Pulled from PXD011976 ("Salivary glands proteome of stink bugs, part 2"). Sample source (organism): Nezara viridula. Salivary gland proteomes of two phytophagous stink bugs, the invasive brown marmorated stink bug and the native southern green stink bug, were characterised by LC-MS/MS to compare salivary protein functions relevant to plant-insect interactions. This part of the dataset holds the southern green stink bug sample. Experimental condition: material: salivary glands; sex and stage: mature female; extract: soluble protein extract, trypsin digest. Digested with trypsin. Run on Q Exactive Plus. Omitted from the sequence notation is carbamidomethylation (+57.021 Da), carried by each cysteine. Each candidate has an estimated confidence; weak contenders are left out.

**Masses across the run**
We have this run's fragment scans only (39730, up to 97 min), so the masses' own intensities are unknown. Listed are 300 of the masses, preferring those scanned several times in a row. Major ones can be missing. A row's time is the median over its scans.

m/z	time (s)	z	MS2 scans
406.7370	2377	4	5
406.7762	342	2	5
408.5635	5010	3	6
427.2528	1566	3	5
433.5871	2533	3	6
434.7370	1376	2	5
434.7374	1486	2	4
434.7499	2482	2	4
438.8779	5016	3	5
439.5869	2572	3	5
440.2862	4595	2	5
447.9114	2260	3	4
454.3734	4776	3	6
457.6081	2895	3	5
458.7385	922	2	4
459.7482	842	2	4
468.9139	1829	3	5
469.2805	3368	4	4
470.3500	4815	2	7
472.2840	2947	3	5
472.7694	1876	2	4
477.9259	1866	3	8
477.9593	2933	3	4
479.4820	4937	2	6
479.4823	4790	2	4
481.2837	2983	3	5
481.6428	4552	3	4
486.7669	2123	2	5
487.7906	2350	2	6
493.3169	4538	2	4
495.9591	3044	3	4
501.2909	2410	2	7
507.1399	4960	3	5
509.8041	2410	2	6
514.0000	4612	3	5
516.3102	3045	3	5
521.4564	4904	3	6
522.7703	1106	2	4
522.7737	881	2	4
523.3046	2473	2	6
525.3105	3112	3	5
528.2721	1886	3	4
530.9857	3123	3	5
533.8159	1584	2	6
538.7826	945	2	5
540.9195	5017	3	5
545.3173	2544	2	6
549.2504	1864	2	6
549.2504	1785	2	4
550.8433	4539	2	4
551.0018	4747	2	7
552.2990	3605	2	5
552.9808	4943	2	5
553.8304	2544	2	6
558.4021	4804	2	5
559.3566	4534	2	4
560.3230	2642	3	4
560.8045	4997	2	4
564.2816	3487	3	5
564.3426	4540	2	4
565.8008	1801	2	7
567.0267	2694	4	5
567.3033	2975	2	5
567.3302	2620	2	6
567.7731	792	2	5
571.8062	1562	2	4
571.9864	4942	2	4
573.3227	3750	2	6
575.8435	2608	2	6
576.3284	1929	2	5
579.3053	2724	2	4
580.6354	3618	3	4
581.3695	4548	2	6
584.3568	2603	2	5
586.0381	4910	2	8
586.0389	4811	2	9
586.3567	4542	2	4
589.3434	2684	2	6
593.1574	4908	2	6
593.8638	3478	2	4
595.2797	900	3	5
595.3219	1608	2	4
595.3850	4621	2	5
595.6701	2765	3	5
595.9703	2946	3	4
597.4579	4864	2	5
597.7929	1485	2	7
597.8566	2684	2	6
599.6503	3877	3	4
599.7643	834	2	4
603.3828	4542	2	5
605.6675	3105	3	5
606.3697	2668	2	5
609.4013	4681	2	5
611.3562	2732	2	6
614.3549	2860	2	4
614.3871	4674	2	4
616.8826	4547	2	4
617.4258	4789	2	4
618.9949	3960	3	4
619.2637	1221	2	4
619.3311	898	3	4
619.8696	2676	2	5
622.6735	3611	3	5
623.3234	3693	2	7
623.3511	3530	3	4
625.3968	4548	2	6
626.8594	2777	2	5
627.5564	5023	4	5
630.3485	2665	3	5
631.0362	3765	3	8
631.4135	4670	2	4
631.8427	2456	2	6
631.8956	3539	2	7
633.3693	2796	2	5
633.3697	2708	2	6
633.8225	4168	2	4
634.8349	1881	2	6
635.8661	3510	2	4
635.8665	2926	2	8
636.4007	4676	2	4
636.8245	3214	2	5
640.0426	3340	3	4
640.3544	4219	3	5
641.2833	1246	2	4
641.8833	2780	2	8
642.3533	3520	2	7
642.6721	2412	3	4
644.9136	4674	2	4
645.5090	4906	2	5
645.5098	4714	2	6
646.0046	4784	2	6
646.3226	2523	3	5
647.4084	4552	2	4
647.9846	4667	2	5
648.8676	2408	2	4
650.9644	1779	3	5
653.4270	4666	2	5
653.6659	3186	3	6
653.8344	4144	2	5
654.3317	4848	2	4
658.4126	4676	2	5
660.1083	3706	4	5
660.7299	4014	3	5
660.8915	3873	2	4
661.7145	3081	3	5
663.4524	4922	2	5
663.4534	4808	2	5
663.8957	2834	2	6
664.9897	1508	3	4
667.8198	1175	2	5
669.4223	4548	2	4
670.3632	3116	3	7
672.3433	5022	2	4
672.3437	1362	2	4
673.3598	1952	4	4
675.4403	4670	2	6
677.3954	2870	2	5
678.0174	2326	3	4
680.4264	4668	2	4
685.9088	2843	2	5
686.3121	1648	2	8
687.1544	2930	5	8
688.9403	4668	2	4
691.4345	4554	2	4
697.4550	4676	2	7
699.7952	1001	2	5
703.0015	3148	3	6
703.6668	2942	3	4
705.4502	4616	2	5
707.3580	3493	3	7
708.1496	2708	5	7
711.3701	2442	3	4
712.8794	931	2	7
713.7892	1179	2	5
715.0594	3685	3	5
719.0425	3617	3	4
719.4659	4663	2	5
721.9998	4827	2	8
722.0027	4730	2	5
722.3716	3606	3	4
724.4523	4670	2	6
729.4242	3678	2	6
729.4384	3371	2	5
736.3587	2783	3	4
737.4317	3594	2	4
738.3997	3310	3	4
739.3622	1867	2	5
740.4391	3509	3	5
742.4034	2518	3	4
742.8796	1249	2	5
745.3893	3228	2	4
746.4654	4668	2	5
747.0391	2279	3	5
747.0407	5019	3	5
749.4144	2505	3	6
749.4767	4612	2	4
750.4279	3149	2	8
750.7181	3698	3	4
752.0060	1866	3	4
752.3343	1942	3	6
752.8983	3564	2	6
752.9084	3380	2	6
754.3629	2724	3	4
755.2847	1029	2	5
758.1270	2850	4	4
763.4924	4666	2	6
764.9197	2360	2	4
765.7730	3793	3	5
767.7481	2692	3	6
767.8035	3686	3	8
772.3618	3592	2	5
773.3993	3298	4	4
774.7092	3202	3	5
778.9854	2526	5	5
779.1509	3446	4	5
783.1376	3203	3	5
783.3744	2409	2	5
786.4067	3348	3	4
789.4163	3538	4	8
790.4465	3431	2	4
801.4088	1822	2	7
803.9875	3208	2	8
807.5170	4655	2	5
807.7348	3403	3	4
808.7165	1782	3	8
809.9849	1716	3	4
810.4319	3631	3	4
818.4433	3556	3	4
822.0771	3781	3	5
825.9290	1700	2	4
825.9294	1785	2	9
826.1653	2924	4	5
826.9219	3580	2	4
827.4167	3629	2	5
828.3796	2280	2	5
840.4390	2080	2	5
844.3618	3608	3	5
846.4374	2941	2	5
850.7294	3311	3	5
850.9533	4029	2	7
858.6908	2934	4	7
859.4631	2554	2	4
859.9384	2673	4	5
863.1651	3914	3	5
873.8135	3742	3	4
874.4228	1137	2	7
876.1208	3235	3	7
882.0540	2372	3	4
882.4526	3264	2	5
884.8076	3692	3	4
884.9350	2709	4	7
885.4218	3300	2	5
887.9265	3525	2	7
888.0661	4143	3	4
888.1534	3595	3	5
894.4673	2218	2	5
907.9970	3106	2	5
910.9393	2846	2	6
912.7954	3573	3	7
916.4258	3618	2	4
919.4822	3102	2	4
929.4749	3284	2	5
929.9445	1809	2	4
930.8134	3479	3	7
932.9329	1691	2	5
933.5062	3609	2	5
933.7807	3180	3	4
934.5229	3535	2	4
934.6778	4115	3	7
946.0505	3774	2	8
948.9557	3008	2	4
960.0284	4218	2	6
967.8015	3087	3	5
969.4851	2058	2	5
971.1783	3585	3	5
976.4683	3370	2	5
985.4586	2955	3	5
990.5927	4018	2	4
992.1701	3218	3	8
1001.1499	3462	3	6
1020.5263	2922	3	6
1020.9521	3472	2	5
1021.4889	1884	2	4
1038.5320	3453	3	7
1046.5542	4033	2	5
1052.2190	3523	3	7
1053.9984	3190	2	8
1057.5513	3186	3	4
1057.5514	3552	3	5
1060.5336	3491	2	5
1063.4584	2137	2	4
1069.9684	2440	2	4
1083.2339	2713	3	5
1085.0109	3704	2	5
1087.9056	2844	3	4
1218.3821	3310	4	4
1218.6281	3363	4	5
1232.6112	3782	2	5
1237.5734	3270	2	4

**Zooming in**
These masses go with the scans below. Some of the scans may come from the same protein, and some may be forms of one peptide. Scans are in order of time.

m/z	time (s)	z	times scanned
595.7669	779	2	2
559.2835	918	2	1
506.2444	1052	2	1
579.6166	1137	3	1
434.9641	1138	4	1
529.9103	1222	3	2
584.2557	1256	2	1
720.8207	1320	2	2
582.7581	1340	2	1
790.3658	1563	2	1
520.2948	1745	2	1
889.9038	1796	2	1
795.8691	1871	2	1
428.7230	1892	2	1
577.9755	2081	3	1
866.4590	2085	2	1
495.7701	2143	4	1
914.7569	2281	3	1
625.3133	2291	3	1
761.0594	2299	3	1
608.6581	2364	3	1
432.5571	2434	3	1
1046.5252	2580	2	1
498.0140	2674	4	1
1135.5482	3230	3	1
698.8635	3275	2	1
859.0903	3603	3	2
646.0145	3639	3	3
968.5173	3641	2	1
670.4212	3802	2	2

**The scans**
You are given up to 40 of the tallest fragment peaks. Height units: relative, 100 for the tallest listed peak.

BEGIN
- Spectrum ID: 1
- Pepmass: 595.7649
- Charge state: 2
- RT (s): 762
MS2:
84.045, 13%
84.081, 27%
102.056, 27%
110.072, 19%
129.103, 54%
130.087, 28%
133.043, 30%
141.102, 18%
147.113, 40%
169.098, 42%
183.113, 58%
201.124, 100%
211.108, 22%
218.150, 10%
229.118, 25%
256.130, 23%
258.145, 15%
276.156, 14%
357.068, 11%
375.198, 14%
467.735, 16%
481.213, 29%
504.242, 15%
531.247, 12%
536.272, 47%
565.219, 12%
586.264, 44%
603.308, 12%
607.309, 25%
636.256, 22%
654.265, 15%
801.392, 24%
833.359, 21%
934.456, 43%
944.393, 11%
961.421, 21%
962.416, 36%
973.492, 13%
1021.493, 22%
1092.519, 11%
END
Peak labels:
- immonium E-H2O, 84.045
- immonium K-NH3, 84.081
- a1+, 102.056
- y1-H2O+, 129.103
- y1-NH3+, 130.087
- y1+, 147.113
- a2+, 201.124
- b2-H2O+, 211.108
- b2+, 229.118
- y3+, 375.198
- y4+, 504.242
- y9++, 531.247
- y5+, 603.308
- y7+, 833.359
- y8-H2O+, 944.393
- y8+, 962.416
First choice: EVEDDVENNK [0.98]
Likely co-fragmented peptide: EVCGHAPYEK, charge 2, m/z 595.27; its peaks: y2+ 276.156, y4+ 536.272, y5+ 607.309, b6+ 654.265, y7+ 801.392, y8+ 961.421

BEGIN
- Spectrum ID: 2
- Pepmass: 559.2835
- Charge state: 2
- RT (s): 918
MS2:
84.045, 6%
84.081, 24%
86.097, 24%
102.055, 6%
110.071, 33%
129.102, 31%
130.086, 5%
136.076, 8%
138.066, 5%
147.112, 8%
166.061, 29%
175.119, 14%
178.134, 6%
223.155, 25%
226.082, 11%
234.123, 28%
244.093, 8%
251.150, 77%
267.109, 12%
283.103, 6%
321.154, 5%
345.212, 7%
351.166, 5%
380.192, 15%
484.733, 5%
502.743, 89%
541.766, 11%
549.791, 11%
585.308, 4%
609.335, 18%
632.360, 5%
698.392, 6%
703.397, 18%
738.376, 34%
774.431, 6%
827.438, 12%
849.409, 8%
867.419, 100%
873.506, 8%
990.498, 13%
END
Peak labels:
- immonium E-H2O, 84.045
- immonium L/I, 86.097
- immonium E, 102.055
- immonium H, 110.071
- immonium Y, 136.076
- y1+, 175.119
- a2+, 223.155
- b2+, 251.150
- HE internal, 267.109
- y2-NH3+, 321.154
- b3+, 380.192
- y8++, 502.743
- y5+, 609.335
- y6+, 738.376
- y7-H2O+, 849.409
- y7+, 867.419
First choice: LHEEGTIYR [0.99]

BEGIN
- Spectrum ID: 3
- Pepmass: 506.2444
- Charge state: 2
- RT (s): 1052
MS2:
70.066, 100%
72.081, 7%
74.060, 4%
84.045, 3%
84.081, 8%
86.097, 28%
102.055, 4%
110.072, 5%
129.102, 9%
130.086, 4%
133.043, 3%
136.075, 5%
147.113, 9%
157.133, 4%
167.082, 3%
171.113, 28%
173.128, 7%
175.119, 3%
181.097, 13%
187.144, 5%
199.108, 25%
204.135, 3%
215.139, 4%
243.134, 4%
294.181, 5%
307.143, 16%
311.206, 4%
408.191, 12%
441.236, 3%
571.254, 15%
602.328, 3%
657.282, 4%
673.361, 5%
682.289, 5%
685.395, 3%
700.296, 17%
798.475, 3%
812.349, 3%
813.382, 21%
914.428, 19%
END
Peak labels:
- immonium P, 70.066
- immonium T, 74.060
- immonium E-H2O, 84.045
- immonium K-NH3, 84.081
- immonium L/I, 86.097
- immonium E, 102.055
- y1-H2O+, 129.102
- y1-NH3+, 130.086
- immonium C(cam), 133.043
- immonium Y, 136.075
- y1+, 147.113
- a2+, 171.113
- b2-H2O+, 181.097
- TI-CO internal, 187.144
- b2+, 199.108
- TI internal, 215.139
- IE internal, 243.134
- b3-H2O+, 294.181
- y2+, 307.143
- y3+, 408.191
- b4+, 441.236
- y4+, 571.254
- y5-H2O+, 682.289
- y5+, 700.296
- y6+, 813.382
- y7+, 914.428
First choice: PTIEYTCK [0.99]

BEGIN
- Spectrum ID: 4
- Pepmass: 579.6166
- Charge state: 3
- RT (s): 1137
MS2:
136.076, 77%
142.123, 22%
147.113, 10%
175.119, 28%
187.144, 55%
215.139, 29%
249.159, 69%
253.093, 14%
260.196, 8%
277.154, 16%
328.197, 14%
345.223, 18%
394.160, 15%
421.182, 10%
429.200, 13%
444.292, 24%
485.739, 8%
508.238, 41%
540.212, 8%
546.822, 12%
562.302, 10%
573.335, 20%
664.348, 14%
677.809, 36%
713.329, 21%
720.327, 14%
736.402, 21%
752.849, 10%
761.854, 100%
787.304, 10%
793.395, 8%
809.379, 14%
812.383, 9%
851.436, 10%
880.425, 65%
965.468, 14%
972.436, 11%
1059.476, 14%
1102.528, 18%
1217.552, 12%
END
Peak labels:
- immonium Y, 136.076
- y1+, 175.119
- a2+, 187.144
- b2+, 215.139
- HD internal, 253.093
- y3-NH3+, 328.197
- y3+, 345.223
- PAHD internal, 421.182
- y4+, 444.292
- y13+++, 508.238
- y5+, 573.335
- y11++, 677.809
- y12++, 713.329
- y6+, 736.402
- y13-H2O++, 752.849
- y13++, 761.854
- y14++, 812.383
- y8+, 965.468
- y9+, 1102.528
- y10+, 1217.552
First choice: ITPAHDHNDYEVGIR [0.99]

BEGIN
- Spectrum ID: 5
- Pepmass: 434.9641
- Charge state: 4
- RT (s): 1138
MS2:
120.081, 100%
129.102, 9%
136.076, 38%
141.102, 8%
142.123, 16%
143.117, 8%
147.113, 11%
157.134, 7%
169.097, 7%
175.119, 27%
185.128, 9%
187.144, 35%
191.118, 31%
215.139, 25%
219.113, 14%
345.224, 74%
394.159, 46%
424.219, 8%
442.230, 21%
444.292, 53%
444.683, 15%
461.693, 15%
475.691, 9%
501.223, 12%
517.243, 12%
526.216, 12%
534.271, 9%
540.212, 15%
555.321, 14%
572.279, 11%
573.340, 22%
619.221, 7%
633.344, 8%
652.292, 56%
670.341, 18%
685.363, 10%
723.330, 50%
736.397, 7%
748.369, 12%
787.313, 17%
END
Same neutral mass as scan 4, in a different charge state and at about the same time. Recurring here: scan 4's b2+, y1+, y3+, y4+, y5+ and y6+.
Peak labels:
- immonium Y, 136.076
- y1+, 175.119
- a2+, 187.144
- b2+, 215.139
- y3+, 345.224
- y4+, 444.292
- b9++, 501.223
- y5-H2O+, 555.321
- y5+, 573.340
- y6+, 736.397
First choice: ITPAHDHNDYEVGIR [0.90]
Likely co-fragmented peptide: KPDTIDVQQMK, charge 3, m/z 434.90; its peaks: y1+ 147.113, b4+ 442.230, y4+ 534.271, b6+ 670.341, y6+ 748.369

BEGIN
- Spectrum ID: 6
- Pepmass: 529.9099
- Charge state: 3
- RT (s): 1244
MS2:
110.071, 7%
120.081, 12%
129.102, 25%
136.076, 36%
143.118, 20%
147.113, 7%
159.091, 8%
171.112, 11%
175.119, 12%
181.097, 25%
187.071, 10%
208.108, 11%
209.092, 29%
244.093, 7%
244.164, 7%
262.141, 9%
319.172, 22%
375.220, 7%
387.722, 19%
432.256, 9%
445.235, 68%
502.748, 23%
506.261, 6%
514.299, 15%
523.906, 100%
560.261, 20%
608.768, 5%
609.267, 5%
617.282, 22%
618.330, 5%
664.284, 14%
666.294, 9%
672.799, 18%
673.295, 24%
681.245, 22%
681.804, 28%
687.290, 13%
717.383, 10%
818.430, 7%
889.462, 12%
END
Peak labels:
- immonium W, 159.091
- y1+, 175.119
- b2-H2O+, 208.108
- b2-NH3+, 209.092
- EN internal, 244.093
- y3+, 319.172
- y6++, 387.722
- y4+, 432.256
- y7++, 445.235
- y8++, 502.748
- parent-H2O+++, 523.906
- y9++, 560.261
- y10-NH3++, 608.768
- y10-NH3++ 13C, 609.267
- y10++, 617.282
- y5+, 618.330
- y11-H2O++, 672.799
- y11-NH3++, 673.295
- b6-H2O+, 681.245
- y11++, 681.804
- y7+, 889.462
First choice: QPENDDDRWISGR [0.99]

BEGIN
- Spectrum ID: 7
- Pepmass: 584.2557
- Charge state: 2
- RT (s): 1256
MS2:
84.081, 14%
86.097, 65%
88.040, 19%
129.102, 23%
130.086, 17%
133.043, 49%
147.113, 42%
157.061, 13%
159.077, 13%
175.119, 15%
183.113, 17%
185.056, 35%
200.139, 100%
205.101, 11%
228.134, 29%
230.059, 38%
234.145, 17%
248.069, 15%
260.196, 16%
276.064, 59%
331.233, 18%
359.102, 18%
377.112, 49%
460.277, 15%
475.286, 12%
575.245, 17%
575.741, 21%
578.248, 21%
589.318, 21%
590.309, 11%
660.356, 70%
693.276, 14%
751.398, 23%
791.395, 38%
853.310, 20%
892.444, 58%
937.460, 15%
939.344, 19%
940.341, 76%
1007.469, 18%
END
Peak labels:
- immonium K-NH3, 84.081
- immonium L/I, 86.097
- immonium D, 88.040
- y1-H2O+, 129.102
- y1-NH3+, 130.086
- a1+, 133.043
- y1+, 147.113
- a2+, 248.069
- y2+, 260.196
- b2+, 276.064
- y3+, 331.233
- b3-H2O+, 359.102
- b3+, 377.112
- y4+, 460.277
- parent-H2O++, 575.245
- parent-NH3++, 575.741
- y5+, 589.318
- y6+, 660.356
- y7+, 791.395
- y8+, 892.444
- y9+, 1007.469
First choice: CDTMAEEALK [0.99]

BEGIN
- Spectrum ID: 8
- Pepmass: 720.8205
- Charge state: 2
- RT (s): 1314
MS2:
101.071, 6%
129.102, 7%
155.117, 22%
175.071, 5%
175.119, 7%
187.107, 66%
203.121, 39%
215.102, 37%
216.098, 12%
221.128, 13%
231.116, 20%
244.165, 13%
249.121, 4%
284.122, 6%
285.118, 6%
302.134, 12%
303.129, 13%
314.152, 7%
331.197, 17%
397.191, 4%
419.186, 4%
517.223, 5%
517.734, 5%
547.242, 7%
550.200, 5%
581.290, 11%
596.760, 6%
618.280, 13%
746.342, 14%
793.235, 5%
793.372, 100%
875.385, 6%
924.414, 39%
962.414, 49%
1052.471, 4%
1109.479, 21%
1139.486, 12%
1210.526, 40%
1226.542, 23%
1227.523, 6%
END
Peak labels:
- immonium Q, 101.071
- y1-H2O+, 129.102
- SS internal, 175.071
- a2+, 187.107
- b2+, 215.102
- SQ internal, 216.098
- y2+, 244.165
- b3-H2O+, 284.122
- SSQ-H2O internal, 285.118
- b3+, 302.134
- SSQ internal, 303.129
- y3+, 331.197
- y7++, 397.191
- b5+, 517.223
- y9-H2O++, 517.734
- y5+, 581.290
- y7+, 793.372
- y8+, 924.414
- y9+, 1052.471
- y11+, 1226.542
First choice: DVSSQMPDSYSPK [0.99]

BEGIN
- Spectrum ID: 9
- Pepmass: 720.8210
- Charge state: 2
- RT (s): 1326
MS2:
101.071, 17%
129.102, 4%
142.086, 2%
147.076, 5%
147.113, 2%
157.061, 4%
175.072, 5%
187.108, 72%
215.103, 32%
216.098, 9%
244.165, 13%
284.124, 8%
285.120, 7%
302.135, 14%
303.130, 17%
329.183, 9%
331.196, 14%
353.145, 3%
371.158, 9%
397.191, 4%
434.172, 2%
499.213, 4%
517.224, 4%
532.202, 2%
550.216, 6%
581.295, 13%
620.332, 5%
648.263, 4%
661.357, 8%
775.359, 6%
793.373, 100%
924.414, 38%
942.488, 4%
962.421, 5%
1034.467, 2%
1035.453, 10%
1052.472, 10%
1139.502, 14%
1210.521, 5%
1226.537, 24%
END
The same precursor as scan 8 and at about the same time. The peaks in common include scan 8's y2+, y3+, y5+, y7+, y7++, y8+, y9+ and y11+.
Peak labels:
- immonium Q, 101.071
- y1-H2O+, 129.102
- SS-CO internal, 147.076
- y1+, 147.113
- SS-H2O internal, 157.061
- SS internal, 175.072
- a2+, 187.108
- b2+, 215.103
- SQ internal, 216.098
- y2+, 244.165
- b3-H2O+, 284.124
- SSQ-H2O internal, 285.120
- b3+, 302.135
- SSQ internal, 303.130
- y3+, 331.196
- b4-H2O+, 371.158
- y7++, 397.191
- SSQM internal, 434.172
- b5-H2O+, 499.213
- b5+, 517.224
- PDSYS internal, 550.216
- y5+, 581.295
- b6+, 648.263
- y7-H2O+, 775.359
- y7+, 793.373
- y8+, 924.414
- y9-H2O+, 1034.467
- y9-NH3+, 1035.453
- y9+, 1052.472
- y10+, 1139.502
- y11+, 1226.537
First choice: DVSSQMPDSYSPK [0.99]

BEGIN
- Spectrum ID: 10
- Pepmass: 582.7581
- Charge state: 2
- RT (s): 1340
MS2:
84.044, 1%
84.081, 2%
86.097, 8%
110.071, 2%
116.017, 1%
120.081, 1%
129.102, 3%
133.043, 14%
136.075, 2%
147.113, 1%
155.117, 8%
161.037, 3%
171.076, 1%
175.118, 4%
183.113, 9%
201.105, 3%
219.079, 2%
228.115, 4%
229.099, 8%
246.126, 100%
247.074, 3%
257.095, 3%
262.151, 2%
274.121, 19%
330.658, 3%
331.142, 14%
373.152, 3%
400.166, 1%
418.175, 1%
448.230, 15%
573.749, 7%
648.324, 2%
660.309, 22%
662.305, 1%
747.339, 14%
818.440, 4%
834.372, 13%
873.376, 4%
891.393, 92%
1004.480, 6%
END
Peak labels:
- immonium L/I, 86.097
- a1+, 133.043
- y1+, 175.118
- a2+, 246.126
- y2+, 262.151
- b2+, 274.121
- y5++, 330.658
- b3+, 331.142
- b4-H2O+, 400.166
- b4+, 418.175
- y3+, 448.230
- parent-H2O++, 573.749
- y5+, 660.309
- y6+, 747.339
- y7+, 834.372
- y8-H2O+, 873.376
- y8+, 891.393
- y9+, 1004.480
First choice: CLGSSPDWSR [0.99]

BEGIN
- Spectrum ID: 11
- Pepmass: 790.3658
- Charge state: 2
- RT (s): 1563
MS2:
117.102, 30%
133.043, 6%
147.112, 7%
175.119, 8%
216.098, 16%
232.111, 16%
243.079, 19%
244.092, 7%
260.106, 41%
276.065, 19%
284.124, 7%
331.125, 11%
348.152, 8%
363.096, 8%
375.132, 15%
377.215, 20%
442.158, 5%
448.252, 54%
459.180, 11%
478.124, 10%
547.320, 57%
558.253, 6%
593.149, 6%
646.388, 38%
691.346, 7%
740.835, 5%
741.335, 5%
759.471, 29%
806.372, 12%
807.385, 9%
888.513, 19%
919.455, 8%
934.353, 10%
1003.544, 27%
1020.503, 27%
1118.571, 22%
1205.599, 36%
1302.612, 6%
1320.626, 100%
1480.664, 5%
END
Peak labels:
- immonium C(cam), 133.043
- y1+, 175.119
- a2+, 232.111
- b2+, 260.106
- CD internal, 276.065
- CDS internal, 363.096
- b3+, 375.132
- y3+, 377.215
- y4+, 448.252
- CDSD internal, 478.124
- y5+, 547.320
- y6+, 646.388
- y13++, 740.835
- y13++ 13C, 741.335
- y7+, 759.471
- y8+, 888.513
- b8+, 934.353
- y9+, 1003.544
- y10+, 1118.571
- y11+, 1205.599
- y12-H2O+, 1302.612
- y12+, 1320.626
- y13+, 1480.664
First choice: VCDSDDELVVATTR [0.99]

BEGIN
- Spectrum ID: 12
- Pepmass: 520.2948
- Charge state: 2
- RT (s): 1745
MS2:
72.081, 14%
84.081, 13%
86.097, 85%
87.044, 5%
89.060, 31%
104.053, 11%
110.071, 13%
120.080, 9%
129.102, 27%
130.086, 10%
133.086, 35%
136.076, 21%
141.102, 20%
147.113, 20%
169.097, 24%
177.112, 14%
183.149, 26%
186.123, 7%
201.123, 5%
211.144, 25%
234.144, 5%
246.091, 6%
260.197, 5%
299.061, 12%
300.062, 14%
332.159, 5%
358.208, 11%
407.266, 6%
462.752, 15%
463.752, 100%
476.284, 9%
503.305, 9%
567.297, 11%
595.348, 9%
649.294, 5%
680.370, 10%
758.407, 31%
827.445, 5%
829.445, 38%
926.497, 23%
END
Peak labels:
- immonium K-NH3, 84.081
- immonium L/I, 86.097
- y1-H2O+, 129.102
- y1-NH3+, 130.086
- immonium Y, 136.076
- PA-CO internal, 141.102
- y1+, 147.113
- PA internal, 169.097
- a2+, 183.149
- b2+, 211.144
- y2+, 260.197
- PAY internal, 332.159
- y8++, 463.752
- y5+, 595.348
- y6+, 758.407
- y7+, 829.445
- y8+, 926.497
First choice: IPAYYATLK [0.99]

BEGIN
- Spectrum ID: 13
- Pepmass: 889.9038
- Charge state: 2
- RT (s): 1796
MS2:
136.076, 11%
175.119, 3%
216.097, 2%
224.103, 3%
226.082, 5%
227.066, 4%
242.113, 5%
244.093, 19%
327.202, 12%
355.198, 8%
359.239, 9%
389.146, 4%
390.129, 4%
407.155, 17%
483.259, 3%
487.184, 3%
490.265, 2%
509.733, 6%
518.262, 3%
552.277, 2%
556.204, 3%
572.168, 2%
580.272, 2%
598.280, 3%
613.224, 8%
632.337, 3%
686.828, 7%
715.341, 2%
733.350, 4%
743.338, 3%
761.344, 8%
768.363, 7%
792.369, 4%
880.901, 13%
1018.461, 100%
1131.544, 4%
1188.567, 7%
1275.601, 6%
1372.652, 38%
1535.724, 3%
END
Peak labels:
- immonium Y, 136.076
- y1+, 175.119
- a2+, 216.097
- PSG-H2O internal, 224.103
- b2-H2O+, 226.082
- b2-NH3+, 227.066
- PSG internal, 242.113
- b2+, 244.093
- PSGI internal, 355.198
- y3+, 359.239
- b3-H2O+, 389.146
- b3-NH3+, 390.129
- b3+, 407.155
- b4-NH3+, 487.184
- y9++, 509.733
- y6+, 632.337
- y13++, 686.828
- a7+, 733.350
- b7-H2O+, 743.338
- b7+, 761.344
- y14++, 768.363
- y7+, 792.369
- parent-H2O++, 880.901
- y9+, 1018.461
- y10+, 1131.544
- y11+, 1188.567
- y12+, 1275.601
- y13+, 1372.652
- y14+, 1535.724
First choice: QDYPSGIPECGTDALR [0.99]

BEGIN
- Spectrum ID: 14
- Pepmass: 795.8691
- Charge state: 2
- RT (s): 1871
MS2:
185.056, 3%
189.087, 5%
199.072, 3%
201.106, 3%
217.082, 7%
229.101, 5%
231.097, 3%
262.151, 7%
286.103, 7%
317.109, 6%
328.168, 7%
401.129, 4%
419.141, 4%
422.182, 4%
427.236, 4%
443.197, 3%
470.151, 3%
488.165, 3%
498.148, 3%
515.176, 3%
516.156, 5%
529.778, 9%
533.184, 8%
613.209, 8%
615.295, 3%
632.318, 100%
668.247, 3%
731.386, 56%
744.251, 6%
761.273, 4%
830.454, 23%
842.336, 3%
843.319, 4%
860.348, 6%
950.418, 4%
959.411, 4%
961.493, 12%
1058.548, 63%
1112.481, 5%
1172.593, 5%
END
Peak labels:
- a2+, 189.087
- b2-H2O+, 199.072
- PM-CO internal, 201.106
- b2+, 217.082
- PM internal, 229.101
- y2+, 262.151
- b3-H2O+, 286.103
- SDN internal, 317.109
- PMV internal, 328.168
- b4-H2O+, 401.129
- b4+, 419.141
- y3+, 422.182
- PMVV internal, 427.236
- b5-H2O+, 515.176
- b5-NH3+, 516.156
- y9++, 529.778
- b5+, 533.184
- b6-NH3+, 613.209
- y5-NH3+, 615.295
- y5+, 632.318
- y6+, 731.386
- b7-NH3+, 744.251
- b7+, 761.273
- y7+, 830.454
- b8-H2O+, 842.336
- b8-NH3+, 843.319
- b8+, 860.348
- b9+, 959.411
- y8+, 961.493
- y9+, 1058.548
- y10+, 1172.593
First choice: DTSDNPMVVPICSR [0.99]

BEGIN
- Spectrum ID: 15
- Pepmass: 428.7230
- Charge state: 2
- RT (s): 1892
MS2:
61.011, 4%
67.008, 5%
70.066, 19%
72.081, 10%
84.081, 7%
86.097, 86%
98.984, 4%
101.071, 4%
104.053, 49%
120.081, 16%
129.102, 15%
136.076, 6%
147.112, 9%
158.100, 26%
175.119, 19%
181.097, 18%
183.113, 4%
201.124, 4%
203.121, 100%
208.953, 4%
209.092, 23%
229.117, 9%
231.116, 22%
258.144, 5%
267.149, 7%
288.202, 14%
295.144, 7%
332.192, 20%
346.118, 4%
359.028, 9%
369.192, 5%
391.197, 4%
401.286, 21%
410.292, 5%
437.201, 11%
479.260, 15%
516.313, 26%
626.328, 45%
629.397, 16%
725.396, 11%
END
Peak labels:
- immonium V, 72.081
- immonium K-NH3, 84.081
- immonium Q, 101.071
- immonium M, 104.053
- immonium F, 120.081
- y1-H2O+, 129.102
- y1+, 147.112
- a2+, 203.121
- b2+, 231.116
- y2-NH3+, 258.144
- FF-CO internal, 267.149
- FF internal, 295.144
- y3+, 332.192
- y4+, 479.260
- y5+, 626.328
- y6+, 725.396
First choice: MVFFGQK [0.99]

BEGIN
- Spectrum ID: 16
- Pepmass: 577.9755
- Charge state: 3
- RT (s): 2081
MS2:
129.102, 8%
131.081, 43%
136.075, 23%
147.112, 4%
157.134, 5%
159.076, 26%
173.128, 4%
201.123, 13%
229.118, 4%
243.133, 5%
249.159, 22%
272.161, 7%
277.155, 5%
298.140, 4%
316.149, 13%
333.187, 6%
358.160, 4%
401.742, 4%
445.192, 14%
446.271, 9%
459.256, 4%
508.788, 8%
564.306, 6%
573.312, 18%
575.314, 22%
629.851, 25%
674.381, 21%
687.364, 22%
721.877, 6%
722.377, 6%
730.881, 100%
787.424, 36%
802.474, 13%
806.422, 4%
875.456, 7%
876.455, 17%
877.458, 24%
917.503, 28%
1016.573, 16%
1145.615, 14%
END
Peak labels:
- a2+, 131.081
- b2+, 159.076
- IS-CO internal, 173.128
- IS internal, 201.123
- DI internal, 229.118
- IE internal, 243.133
- b3+, 272.161
- ISD-H2O internal, 298.140
- ISD internal, 316.149
- y3+, 333.187
- DIE internal, 358.160
- y7++, 401.742
- SDIE internal, 445.192
- y4+, 446.271
- y8++, 459.256
- y9++, 508.788
- y10-H2O++, 564.306
- y10++, 573.312
- y5+, 575.314
- y11++, 629.851
- y6+, 674.381
- y12++, 687.364
- y13-H2O++, 721.877
- y13-H2O++ 13C, 722.377
- y13++, 730.881
- y14++, 787.424
- y7+, 802.474
- y8+, 917.503
- y9+, 1016.573
- y10+, 1145.615
First choice: SAISDIEVDKVELTGR [0.99]

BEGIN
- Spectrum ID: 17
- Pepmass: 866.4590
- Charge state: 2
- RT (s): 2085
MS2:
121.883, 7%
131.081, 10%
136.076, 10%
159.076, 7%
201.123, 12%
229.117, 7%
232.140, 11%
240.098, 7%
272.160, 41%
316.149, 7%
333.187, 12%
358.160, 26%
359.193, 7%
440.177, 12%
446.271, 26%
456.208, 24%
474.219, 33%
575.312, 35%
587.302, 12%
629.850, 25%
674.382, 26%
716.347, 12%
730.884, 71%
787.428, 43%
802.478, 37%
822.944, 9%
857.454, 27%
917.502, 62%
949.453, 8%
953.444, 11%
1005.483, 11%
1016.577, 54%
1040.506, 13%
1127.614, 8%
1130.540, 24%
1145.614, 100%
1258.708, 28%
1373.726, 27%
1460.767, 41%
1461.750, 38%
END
The same neutral mass as scan 16, at another charge and at about the same time. The peaks in common include that scan's y6+, y7+, y8+, y9+, y10+, y11++, y13++ and y14++.
Peak labels:
- a2+, 131.081
- b2+, 159.076
- IS internal, 201.123
- DI internal, 229.117
- y2+, 232.140
- b3+, 272.160
- ISD internal, 316.149
- y3+, 333.187
- DIE internal, 358.160
- b4+, 359.193
- y4+, 446.271
- b5-H2O+, 456.208
- b5+, 474.219
- y5+, 575.312
- b6+, 587.302
- y11++, 629.850
- y6+, 674.382
- b7+, 716.347
- y13++, 730.884
- y14++, 787.428
- y7+, 802.478
- y15++, 822.944
- parent-H2O++, 857.454
- y8+, 917.502
- y9+, 1016.577
- y10-H2O+, 1127.614
- y10+, 1145.614
- y11+, 1258.708
- y12+, 1373.726
- y13+, 1460.767
First choice: SAISDIEVDKVELTGR [0.99]

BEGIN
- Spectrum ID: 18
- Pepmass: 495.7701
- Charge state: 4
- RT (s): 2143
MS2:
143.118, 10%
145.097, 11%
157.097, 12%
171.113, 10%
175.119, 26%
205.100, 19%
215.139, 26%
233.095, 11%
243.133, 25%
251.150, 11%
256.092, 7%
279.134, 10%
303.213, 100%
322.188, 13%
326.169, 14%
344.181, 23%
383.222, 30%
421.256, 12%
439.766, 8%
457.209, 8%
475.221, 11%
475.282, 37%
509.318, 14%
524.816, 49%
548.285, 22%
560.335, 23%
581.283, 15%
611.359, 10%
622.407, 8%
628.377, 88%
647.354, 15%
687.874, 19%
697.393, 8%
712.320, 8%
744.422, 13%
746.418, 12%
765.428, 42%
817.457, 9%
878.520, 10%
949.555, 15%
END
Peak labels:
- LG-CO internal, 143.118
- LG internal, 171.113
- y1+, 175.119
- TM-CO internal, 205.100
- a2+, 215.139
- TM internal, 233.095
- b2+, 243.133
- IH internal, 251.150
- y2+, 303.213
- AIH internal, 322.188
- b3-H2O+, 326.169
- b3+, 344.181
- y6++, 383.222
- VAIH internal, 421.256
- y7++, 439.766
- b4-H2O+, 457.209
- b4+, 475.221
- y8++, 475.282
- y9++, 524.816
- y10++, 560.335
- y5+, 628.377
- y13-H2O++, 687.874
- y14-H2O++, 744.422
- y6+, 765.428
- y7+, 878.520
- y8+, 949.555
First choice: IETMLGDTAVAIHPLDKR [0.99]

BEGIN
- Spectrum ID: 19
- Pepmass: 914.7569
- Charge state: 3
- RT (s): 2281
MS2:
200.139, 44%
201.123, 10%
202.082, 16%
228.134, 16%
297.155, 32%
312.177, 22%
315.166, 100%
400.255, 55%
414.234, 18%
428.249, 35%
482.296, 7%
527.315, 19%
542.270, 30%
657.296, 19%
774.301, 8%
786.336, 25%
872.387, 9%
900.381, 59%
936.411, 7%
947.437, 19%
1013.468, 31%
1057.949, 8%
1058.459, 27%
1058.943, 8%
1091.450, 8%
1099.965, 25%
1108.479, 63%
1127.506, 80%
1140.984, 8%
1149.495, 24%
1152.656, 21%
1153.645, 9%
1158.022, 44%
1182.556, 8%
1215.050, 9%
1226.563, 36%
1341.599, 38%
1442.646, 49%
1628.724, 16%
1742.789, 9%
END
Peak labels:
- NI-CO internal, 200.139
- b2+, 201.123
- SN internal, 202.082
- NI internal, 228.134
- b3-H2O+, 297.155
- y2+, 312.177
- b3+, 315.166
- a4+, 400.255
- SNIV internal, 414.234
- b4+, 428.249
- b5+, 527.315
- y4+, 542.270
- y5+, 657.296
- y6+, 786.336
- y7+, 900.381
- y15++, 936.411
- y8+, 1013.468
- y17++, 1057.949
- y18-NH3++, 1099.965
- y18++, 1108.479
- y9+, 1127.506
- y19-NH3++, 1149.495
- y19++, 1158.022
- y10+, 1226.563
- y11+, 1341.599
- y12+, 1442.646
- y13+, 1628.724
- y14+, 1742.789
First choice: LSNIVTNEENWTDVNLNEDTEHR [0.99]

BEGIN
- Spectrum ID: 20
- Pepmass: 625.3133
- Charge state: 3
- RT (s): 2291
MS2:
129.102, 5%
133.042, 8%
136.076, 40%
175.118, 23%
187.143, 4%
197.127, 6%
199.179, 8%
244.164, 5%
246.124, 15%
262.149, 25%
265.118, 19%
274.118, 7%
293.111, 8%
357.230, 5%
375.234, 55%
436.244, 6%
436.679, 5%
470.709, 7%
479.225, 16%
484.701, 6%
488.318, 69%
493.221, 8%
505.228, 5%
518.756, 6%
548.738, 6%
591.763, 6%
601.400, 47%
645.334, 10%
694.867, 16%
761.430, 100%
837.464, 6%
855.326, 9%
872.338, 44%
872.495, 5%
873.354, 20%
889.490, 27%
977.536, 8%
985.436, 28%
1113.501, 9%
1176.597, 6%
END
Peak labels:
- immonium C(cam), 133.042
- immonium Y, 136.076
- y1+, 175.118
- CL-CO internal, 246.124
- y2+, 262.149
- a2+, 265.118
- CL internal, 274.118
- b2+, 293.111
- y3+, 375.234
- y7-H2O++, 436.244
- b7++, 436.679
- y4+, 488.318
- b8++, 493.221
- b9-NH3++, 548.738
- y5+, 601.400
- y6+, 761.430
- b7-NH3+, 855.326
- y7+, 889.490
- b8+, 985.436
- b9+, 1113.501
First choice: YEVHNDNLQCLLLSR [0.99]

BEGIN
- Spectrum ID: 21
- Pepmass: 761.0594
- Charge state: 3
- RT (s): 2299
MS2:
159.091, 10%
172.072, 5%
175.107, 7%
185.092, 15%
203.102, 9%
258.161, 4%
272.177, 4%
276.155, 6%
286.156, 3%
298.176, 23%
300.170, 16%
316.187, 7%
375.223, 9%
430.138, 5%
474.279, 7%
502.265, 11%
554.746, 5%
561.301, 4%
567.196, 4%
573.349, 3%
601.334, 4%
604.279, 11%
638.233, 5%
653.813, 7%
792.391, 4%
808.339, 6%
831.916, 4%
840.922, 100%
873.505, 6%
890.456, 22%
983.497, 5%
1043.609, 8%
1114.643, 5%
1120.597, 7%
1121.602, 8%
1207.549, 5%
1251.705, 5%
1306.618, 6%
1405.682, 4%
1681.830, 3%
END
Peak labels:
- immonium W, 159.091
- a2+, 175.107
- b2-H2O+, 185.092
- b2+, 203.102
- WV-CO internal, 258.161
- LW-CO internal, 272.177
- y2+, 276.155
- WV internal, 286.156
- b3-H2O+, 298.176
- LW internal, 300.170
- b3+, 316.187
- y3+, 375.223
- PGCD internal, 430.138
- b4+, 502.265
- PGCDH internal, 567.196
- b5+, 601.334
- PGCDHA internal, 638.233
- y15++, 792.391
- y16-H2O++, 831.916
- y16++, 840.922
- y8+, 873.505
- y17++, 890.456
- y18++, 983.497
- y10+, 1043.609
- y11+, 1114.643
- y12+, 1251.705
First choice: TTLWVPGCDHAGIATQVVVEK [0.99]

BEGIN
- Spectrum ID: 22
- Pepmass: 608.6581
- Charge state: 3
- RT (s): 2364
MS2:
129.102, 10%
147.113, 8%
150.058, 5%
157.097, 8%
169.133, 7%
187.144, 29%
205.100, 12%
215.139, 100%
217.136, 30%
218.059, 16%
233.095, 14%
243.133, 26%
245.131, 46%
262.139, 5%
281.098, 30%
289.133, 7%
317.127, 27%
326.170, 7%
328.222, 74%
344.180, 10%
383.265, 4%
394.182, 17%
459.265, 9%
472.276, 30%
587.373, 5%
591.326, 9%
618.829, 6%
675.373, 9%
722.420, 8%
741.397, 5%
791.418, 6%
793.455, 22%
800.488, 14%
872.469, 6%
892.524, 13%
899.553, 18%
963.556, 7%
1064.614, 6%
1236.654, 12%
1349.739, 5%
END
Relative to scan 18, the neutral mass is about 156.10 Da lighter. Recurring here: that scan's b2+ and b3+. Shifted by that mass: scan 18's y2+ to 147.113 (y1+ here), y5+ to 472.276 (y4+ here), y7+ to 722.420 (y6+ here), y8+ to 793.455 (y7+ here).
Peak labels:
- y1-H2O+, 129.102
- y1+, 147.113
- TM-CO internal, 205.100
- a2+, 215.139
- ML-CO internal, 217.136
- TM internal, 233.095
- b2+, 243.133
- ML internal, 245.131
- y2+, 262.139
- b3-H2O+, 326.170
- b3+, 344.180
- y4+, 472.276
- y5-H2O+, 591.326
- y12++, 618.829
- y13++, 675.373
- y6+, 722.420
- y15++, 791.418
- y7+, 793.455
- y8+, 892.524
- y9+, 963.556
- y10+, 1064.614
- y12+, 1236.654
- y13+, 1349.739
First choice: IETMLGDTAVAIHPLDK [0.99]

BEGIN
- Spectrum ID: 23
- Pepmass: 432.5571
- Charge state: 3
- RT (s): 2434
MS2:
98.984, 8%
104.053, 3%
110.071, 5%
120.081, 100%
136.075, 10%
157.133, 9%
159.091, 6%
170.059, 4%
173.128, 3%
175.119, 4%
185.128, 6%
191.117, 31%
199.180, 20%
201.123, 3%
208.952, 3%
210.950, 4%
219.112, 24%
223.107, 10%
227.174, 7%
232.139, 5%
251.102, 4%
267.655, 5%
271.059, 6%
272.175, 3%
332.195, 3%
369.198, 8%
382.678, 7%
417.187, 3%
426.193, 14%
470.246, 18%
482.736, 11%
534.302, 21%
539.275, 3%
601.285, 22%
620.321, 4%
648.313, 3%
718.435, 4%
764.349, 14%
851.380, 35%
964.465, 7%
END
Peak labels:
- immonium M, 104.053
- immonium H, 110.071
- immonium F, 120.081
- immonium Y, 136.075
- AL-CO internal, 157.133
- LS-CO internal, 173.128
- y1+, 175.119
- AL internal, 185.128
- a2+, 191.117
- LL-CO internal, 199.180
- LS internal, 201.123
- b2+, 219.112
- SY-CO internal, 223.107
- LL internal, 227.174
- y2+, 232.139
- SY internal, 251.102
- b3+, 332.195
- y3+, 369.198
- y6++, 382.678
- y7-H2O++, 417.187
- y7++, 426.193
- y4+, 470.246
- y8++, 482.736
- y9++, 539.275
- y5+, 601.285
- y6+, 764.349
- y7+, 851.380
- y8+, 964.465
First choice: FALLSYMTHGR [0.99]

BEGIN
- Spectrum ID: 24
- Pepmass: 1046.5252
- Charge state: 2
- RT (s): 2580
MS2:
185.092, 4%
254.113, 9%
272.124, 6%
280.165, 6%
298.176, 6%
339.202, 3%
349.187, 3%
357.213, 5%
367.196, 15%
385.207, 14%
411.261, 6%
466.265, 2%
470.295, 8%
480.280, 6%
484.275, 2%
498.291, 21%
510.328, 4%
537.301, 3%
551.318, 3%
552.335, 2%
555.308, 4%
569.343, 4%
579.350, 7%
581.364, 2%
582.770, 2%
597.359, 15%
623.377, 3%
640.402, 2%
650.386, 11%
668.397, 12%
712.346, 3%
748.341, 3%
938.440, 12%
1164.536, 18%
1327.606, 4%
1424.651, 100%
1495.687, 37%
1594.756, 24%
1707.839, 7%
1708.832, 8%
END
Peak labels:
- b2+, 185.092
- b3-H2O+, 254.113
- b3+, 272.124
- PSI-H2O internal, 280.165
- PSI internal, 298.176
- a4+, 357.213
- b4-H2O+, 367.196
- b4+, 385.207
- PSII internal, 411.261
- a5+, 470.295
- b5-H2O+, 480.280
- b5+, 498.291
- PSIIV internal, 510.328
- b6-H2O+, 579.350
- PSIIVA internal, 581.364
- y9++, 582.770
- b6+, 597.359
- a7+, 640.402
- b7-H2O+, 650.386
- b7+, 668.397
- y5+, 712.346
- y12++, 748.341
- y7+, 938.440
- y9+, 1164.536
- y10+, 1327.606
- y11+, 1424.651
- y12+, 1495.687
- y13+, 1594.756
- y14+, 1707.839
- y14+ 13C, 1708.832
First choice: SPSIIVAPYPEPETYCLR [0.99]

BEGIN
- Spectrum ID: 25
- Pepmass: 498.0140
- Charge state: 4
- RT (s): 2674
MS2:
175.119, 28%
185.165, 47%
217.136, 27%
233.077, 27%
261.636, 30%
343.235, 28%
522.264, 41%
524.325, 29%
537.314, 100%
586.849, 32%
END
Peak labels:
- y1+, 175.119
- y4+, 524.325
- y9++, 537.314
- y10++, 586.849
First choice: NLQACTEVGLIEHVLHR [0.90]

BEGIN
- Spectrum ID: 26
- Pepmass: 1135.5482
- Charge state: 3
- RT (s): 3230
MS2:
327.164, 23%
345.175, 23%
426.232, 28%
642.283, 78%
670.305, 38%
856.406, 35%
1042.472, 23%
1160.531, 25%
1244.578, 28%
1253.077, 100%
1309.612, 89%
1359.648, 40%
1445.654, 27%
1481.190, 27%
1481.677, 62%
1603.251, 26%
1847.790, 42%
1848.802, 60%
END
Peak labels:
- b4-H2O+, 327.164
- b4+, 345.175
- b5-H2O+, 426.232
- y5+, 642.283
- b7-H2O+, 670.305
- y7+, 856.406
- y9+, 1042.472
- y11+, 1244.578
- y24++, 1253.077
- y25++, 1309.612
- y13+, 1445.654
- y28++, 1481.190
- y17+, 1847.790
- y17+ 13C, 1848.802
First choice: SIGSVDEVISVTSLAVSEADSNTTADTIHEDNK [0.90]

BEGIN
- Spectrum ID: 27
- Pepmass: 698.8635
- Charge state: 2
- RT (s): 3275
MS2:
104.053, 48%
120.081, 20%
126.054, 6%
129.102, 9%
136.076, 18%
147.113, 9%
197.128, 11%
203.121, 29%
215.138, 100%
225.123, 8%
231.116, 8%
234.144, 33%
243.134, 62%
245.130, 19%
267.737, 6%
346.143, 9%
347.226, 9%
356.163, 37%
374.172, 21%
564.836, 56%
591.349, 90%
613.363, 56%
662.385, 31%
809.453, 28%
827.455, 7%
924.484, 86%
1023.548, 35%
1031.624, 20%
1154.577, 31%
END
Peak labels:
- immonium M, 104.053
- immonium F, 120.081
- y1-H2O+, 129.102
- y1+, 147.113
- MV-CO internal, 203.121
- a2+, 215.138
- b2-H2O+, 225.123
- MV internal, 231.116
- y2+, 234.144
- b2+, 243.134
- IM internal, 245.130
- MVD internal, 346.143
- y3+, 347.226
- b3-H2O+, 356.163
- b3+, 374.172
- y5+, 591.349
- y6+, 662.385
- y7+, 809.453
- y8+, 924.484
- y9+, 1023.548
- y10+, 1154.577
First choice: EIMVDFAPFLSK [0.99]

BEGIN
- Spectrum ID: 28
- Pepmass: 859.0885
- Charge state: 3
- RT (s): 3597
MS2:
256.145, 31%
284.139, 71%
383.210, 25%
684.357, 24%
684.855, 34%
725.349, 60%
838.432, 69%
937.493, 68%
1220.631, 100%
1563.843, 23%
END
Peak labels:
- PW-CO internal, 256.145
- PW internal, 284.139
- PWV internal, 383.210
- y11++, 684.357
- y11++ 13C, 684.855
- y6+, 725.349
- y7+, 838.432
- y8+, 937.493
- y10+, 1220.631
- y13+, 1563.843
First choice: TYNDLNQYPVFPWVLTNYEAK [0.90]

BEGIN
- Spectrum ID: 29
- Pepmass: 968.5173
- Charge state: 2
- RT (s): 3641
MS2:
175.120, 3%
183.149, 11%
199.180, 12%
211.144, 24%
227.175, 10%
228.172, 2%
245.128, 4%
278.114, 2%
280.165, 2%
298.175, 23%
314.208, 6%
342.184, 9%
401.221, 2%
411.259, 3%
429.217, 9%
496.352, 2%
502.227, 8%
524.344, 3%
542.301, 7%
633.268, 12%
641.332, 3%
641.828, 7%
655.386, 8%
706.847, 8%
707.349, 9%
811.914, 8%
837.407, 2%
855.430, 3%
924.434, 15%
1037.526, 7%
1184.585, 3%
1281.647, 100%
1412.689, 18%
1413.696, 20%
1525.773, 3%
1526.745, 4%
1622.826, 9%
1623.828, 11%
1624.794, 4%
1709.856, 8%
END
Peak labels:
- y1+, 175.120
- PI-CO internal, 183.149
- a2+, 199.180
- PI internal, 211.144
- b2+, 227.175
- PF internal, 245.128
- ISP-H2O internal, 280.165
- ISP internal, 298.175
- b3+, 314.208
- PIM internal, 342.184
- b4+, 411.259
- SPIM internal, 429.217
- a5+, 496.352
- b5+, 524.344
- y10++, 641.332
- b6+, 655.386
- y11++, 706.847
- y11++ 13C, 707.349
- y13++, 811.914
- y6+, 837.407
- y14++, 855.430
- y7+, 924.434
- y8+, 1037.526
- y9+, 1184.585
- y10+, 1281.647
- y11+, 1412.689
- y11+ 13C, 1413.696
- y12+, 1525.773
- y13+, 1622.826
- y13+ 13C, 1623.828
- y14+, 1709.856
First choice: LISPIMPFISEELYQR [0.99]

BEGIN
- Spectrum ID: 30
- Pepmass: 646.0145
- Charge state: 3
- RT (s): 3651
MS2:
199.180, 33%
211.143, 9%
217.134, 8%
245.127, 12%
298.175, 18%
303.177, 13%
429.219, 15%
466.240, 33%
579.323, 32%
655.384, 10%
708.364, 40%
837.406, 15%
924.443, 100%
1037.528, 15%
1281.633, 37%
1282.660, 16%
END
The same neutral mass as scan 29, in a different charge state and at about the same time. Recurring here: scan 29's b6+, y6+, y7+, y8+ and y10+.
Peak labels:
- a2+, 199.180
- PI internal, 211.143
- PF-CO internal, 217.134
- PF internal, 245.127
- ISP internal, 298.175
- y2+, 303.177
- SPIM internal, 429.219
- y3+, 466.240
- y4+, 579.323
- b6+, 655.384
- y5+, 708.364
- y6+, 837.406
- y7+, 924.443
- y8+, 1037.528
- y10+, 1281.633
First choice: LISPIMPFISEELYQR [0.99]

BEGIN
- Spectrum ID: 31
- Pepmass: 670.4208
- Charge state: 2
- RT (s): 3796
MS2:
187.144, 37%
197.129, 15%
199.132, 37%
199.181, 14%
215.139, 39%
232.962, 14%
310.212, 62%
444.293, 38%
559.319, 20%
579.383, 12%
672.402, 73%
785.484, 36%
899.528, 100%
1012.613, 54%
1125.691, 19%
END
Peak labels:
- a2+, 187.144
- b2-H2O+, 197.129
- b2+, 215.139
- b3-H2O+, 310.212
- y4+, 444.293
- y5+, 559.319
- y6+, 672.402
- y7+, 785.484
- y8+, 899.528
- y9+, 1012.613
- y10+, 1125.691
First choice: ITLLNILDVGLR [0.99]

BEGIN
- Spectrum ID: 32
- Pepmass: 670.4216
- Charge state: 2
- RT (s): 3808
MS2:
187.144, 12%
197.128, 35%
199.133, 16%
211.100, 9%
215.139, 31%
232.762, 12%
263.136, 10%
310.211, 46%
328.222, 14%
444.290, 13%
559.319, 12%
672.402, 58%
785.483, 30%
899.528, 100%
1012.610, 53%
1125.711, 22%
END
Same precursor as scan 31 and at about the same time. Shared peaks include that scan's b2+, y4+, y5+, y6+, y7+, y8+ and y9+.
Peak labels:
- a2+, 187.144
- b2-H2O+, 197.128
- b2+, 215.139
- b3-H2O+, 310.211
- b3+, 328.222
- y4+, 444.290
- y5+, 559.319
- y6+, 672.402
- y7+, 785.483
- y8+, 899.528
- y9+, 1012.610
First choice: ITLLNILDVGLR [0.99]

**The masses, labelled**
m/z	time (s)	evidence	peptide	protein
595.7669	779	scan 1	EVEDDVENNK	Neurobeachin (A0A9P0H431)
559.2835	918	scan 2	LHEEGTIYR	Valine--tRNA ligase (A0A9P0H341)
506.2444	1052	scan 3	PTIEYTCK	Valine--tRNA ligase (A0A9P0H341)
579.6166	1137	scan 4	ITPAHDHNDYEVGIR	Valine--tRNA ligase (A0A9P0H341)
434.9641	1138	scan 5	ITPAHDHNDYEVGIR	Valine--tRNA ligase (A0A9P0H341)
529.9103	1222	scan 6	QPENDDDRWISGR	Valine--tRNA ligase (A0A9P0H341)
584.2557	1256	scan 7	CDTMAEEALK	Valine--tRNA ligase (A0A9P0H341)
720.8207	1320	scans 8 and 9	DVSSQMPDSYSPK	Valine--tRNA ligase (A0A9P0H341)
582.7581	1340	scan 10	CLGSSPDWSR	Valine--tRNA ligase (A0A9P0H341)
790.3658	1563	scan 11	VCDSDDELVVATTR	Valine--tRNA ligase (A0A9P0H341)
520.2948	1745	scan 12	IPAYYATLK	Valine--tRNA ligase (A0A9P0H341)
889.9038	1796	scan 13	QDYPSGIPECGTDALR	Valine--tRNA ligase (A0A9P0H341)
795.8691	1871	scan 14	DTSDNPMVVPICSR	Valine--tRNA ligase (A0A9P0H341)
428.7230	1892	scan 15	MVFFGQK	Valine--tRNA ligase (A0A9P0H341)
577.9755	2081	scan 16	SAISDIEVDKVELTGR	Valine--tRNA ligase (A0A9P0H341)
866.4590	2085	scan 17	SAISDIEVDKVELTGR	Valine--tRNA ligase (A0A9P0H341)
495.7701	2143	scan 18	IETMLGDTAVAIHPLDKR	Valine--tRNA ligase (A0A9P0H341)
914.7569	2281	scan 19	LSNIVTNEENWTDVNLNEDTEHR	Neurobeachin (A0A9P0H431)
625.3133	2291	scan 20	YEVHNDNLQCLLLSR	Neurobeachin (A0A9P0H431)
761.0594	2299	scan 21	TTLWVPGCDHAGIATQVVVEK	Valine--tRNA ligase (A0A9P0H341)
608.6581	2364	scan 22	IETMLGDTAVAIHPLDK	Valine--tRNA ligase (A0A9P0H341)
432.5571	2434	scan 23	FALLSYMTHGR	Valine--tRNA ligase (A0A9P0H341)
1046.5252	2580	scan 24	SPSIIVAPYPEPETYCLR	Valine--tRNA ligase (A0A9P0H341)
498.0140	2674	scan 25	NLQACTEVGLIEHVLHR	Neurobeachin (A0A9P0H431)
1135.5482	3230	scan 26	SIGSVDEVISVTSLAVSEADSNTTADTIHEDNK	Neurobeachin (A0A9P0H431)
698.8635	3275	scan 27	EIMVDFAPFLSK	Neurobeachin (A0A9P0H431)
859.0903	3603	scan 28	TYNDLNQYPVFPWVLTNYEAK	Neurobeachin (A0A9P0H431)
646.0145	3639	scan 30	LISPIMPFISEELYQR	Valine--tRNA ligase (A0A9P0H341)
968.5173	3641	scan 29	LISPIMPFISEELYQR	Valine--tRNA ligase (A0A9P0H341)
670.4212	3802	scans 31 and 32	ITLLNILDVGLR	Valine--tRNA ligase (A0A9P0H341)

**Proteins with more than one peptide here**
- Scans 1, 19, 20, 25, 26, 27 and 28: 7 peptides of Neurobeachin (NEZAVI_LOCUS4345, A0A9P0H431). These scans cover residues 106-122, 1246-1255, 1759-1814, 1904-1915, 2318-2338 and 2865-2879 of its 2953 residues.
- Scans 2, 3, 4, 5, 6, 7, 8, 9, 10, 11, 12, 13, 14, 15, 16, 17, 18, 21, 22, 23, 24, 29, 30, 31 and 32: 20 peptides of Valine--tRNA ligase (NEZAVI_LOCUS2904, A0A9P0H341). These scans cover residues 60-67, 75-87, 158-178, 217-226, 246-254, 267-282, 306-337, 374-388, 434-447, 464-473, 513-521, 526-538, 613-619, 688-714, 909-936 and 942-959 of its 1125 residues.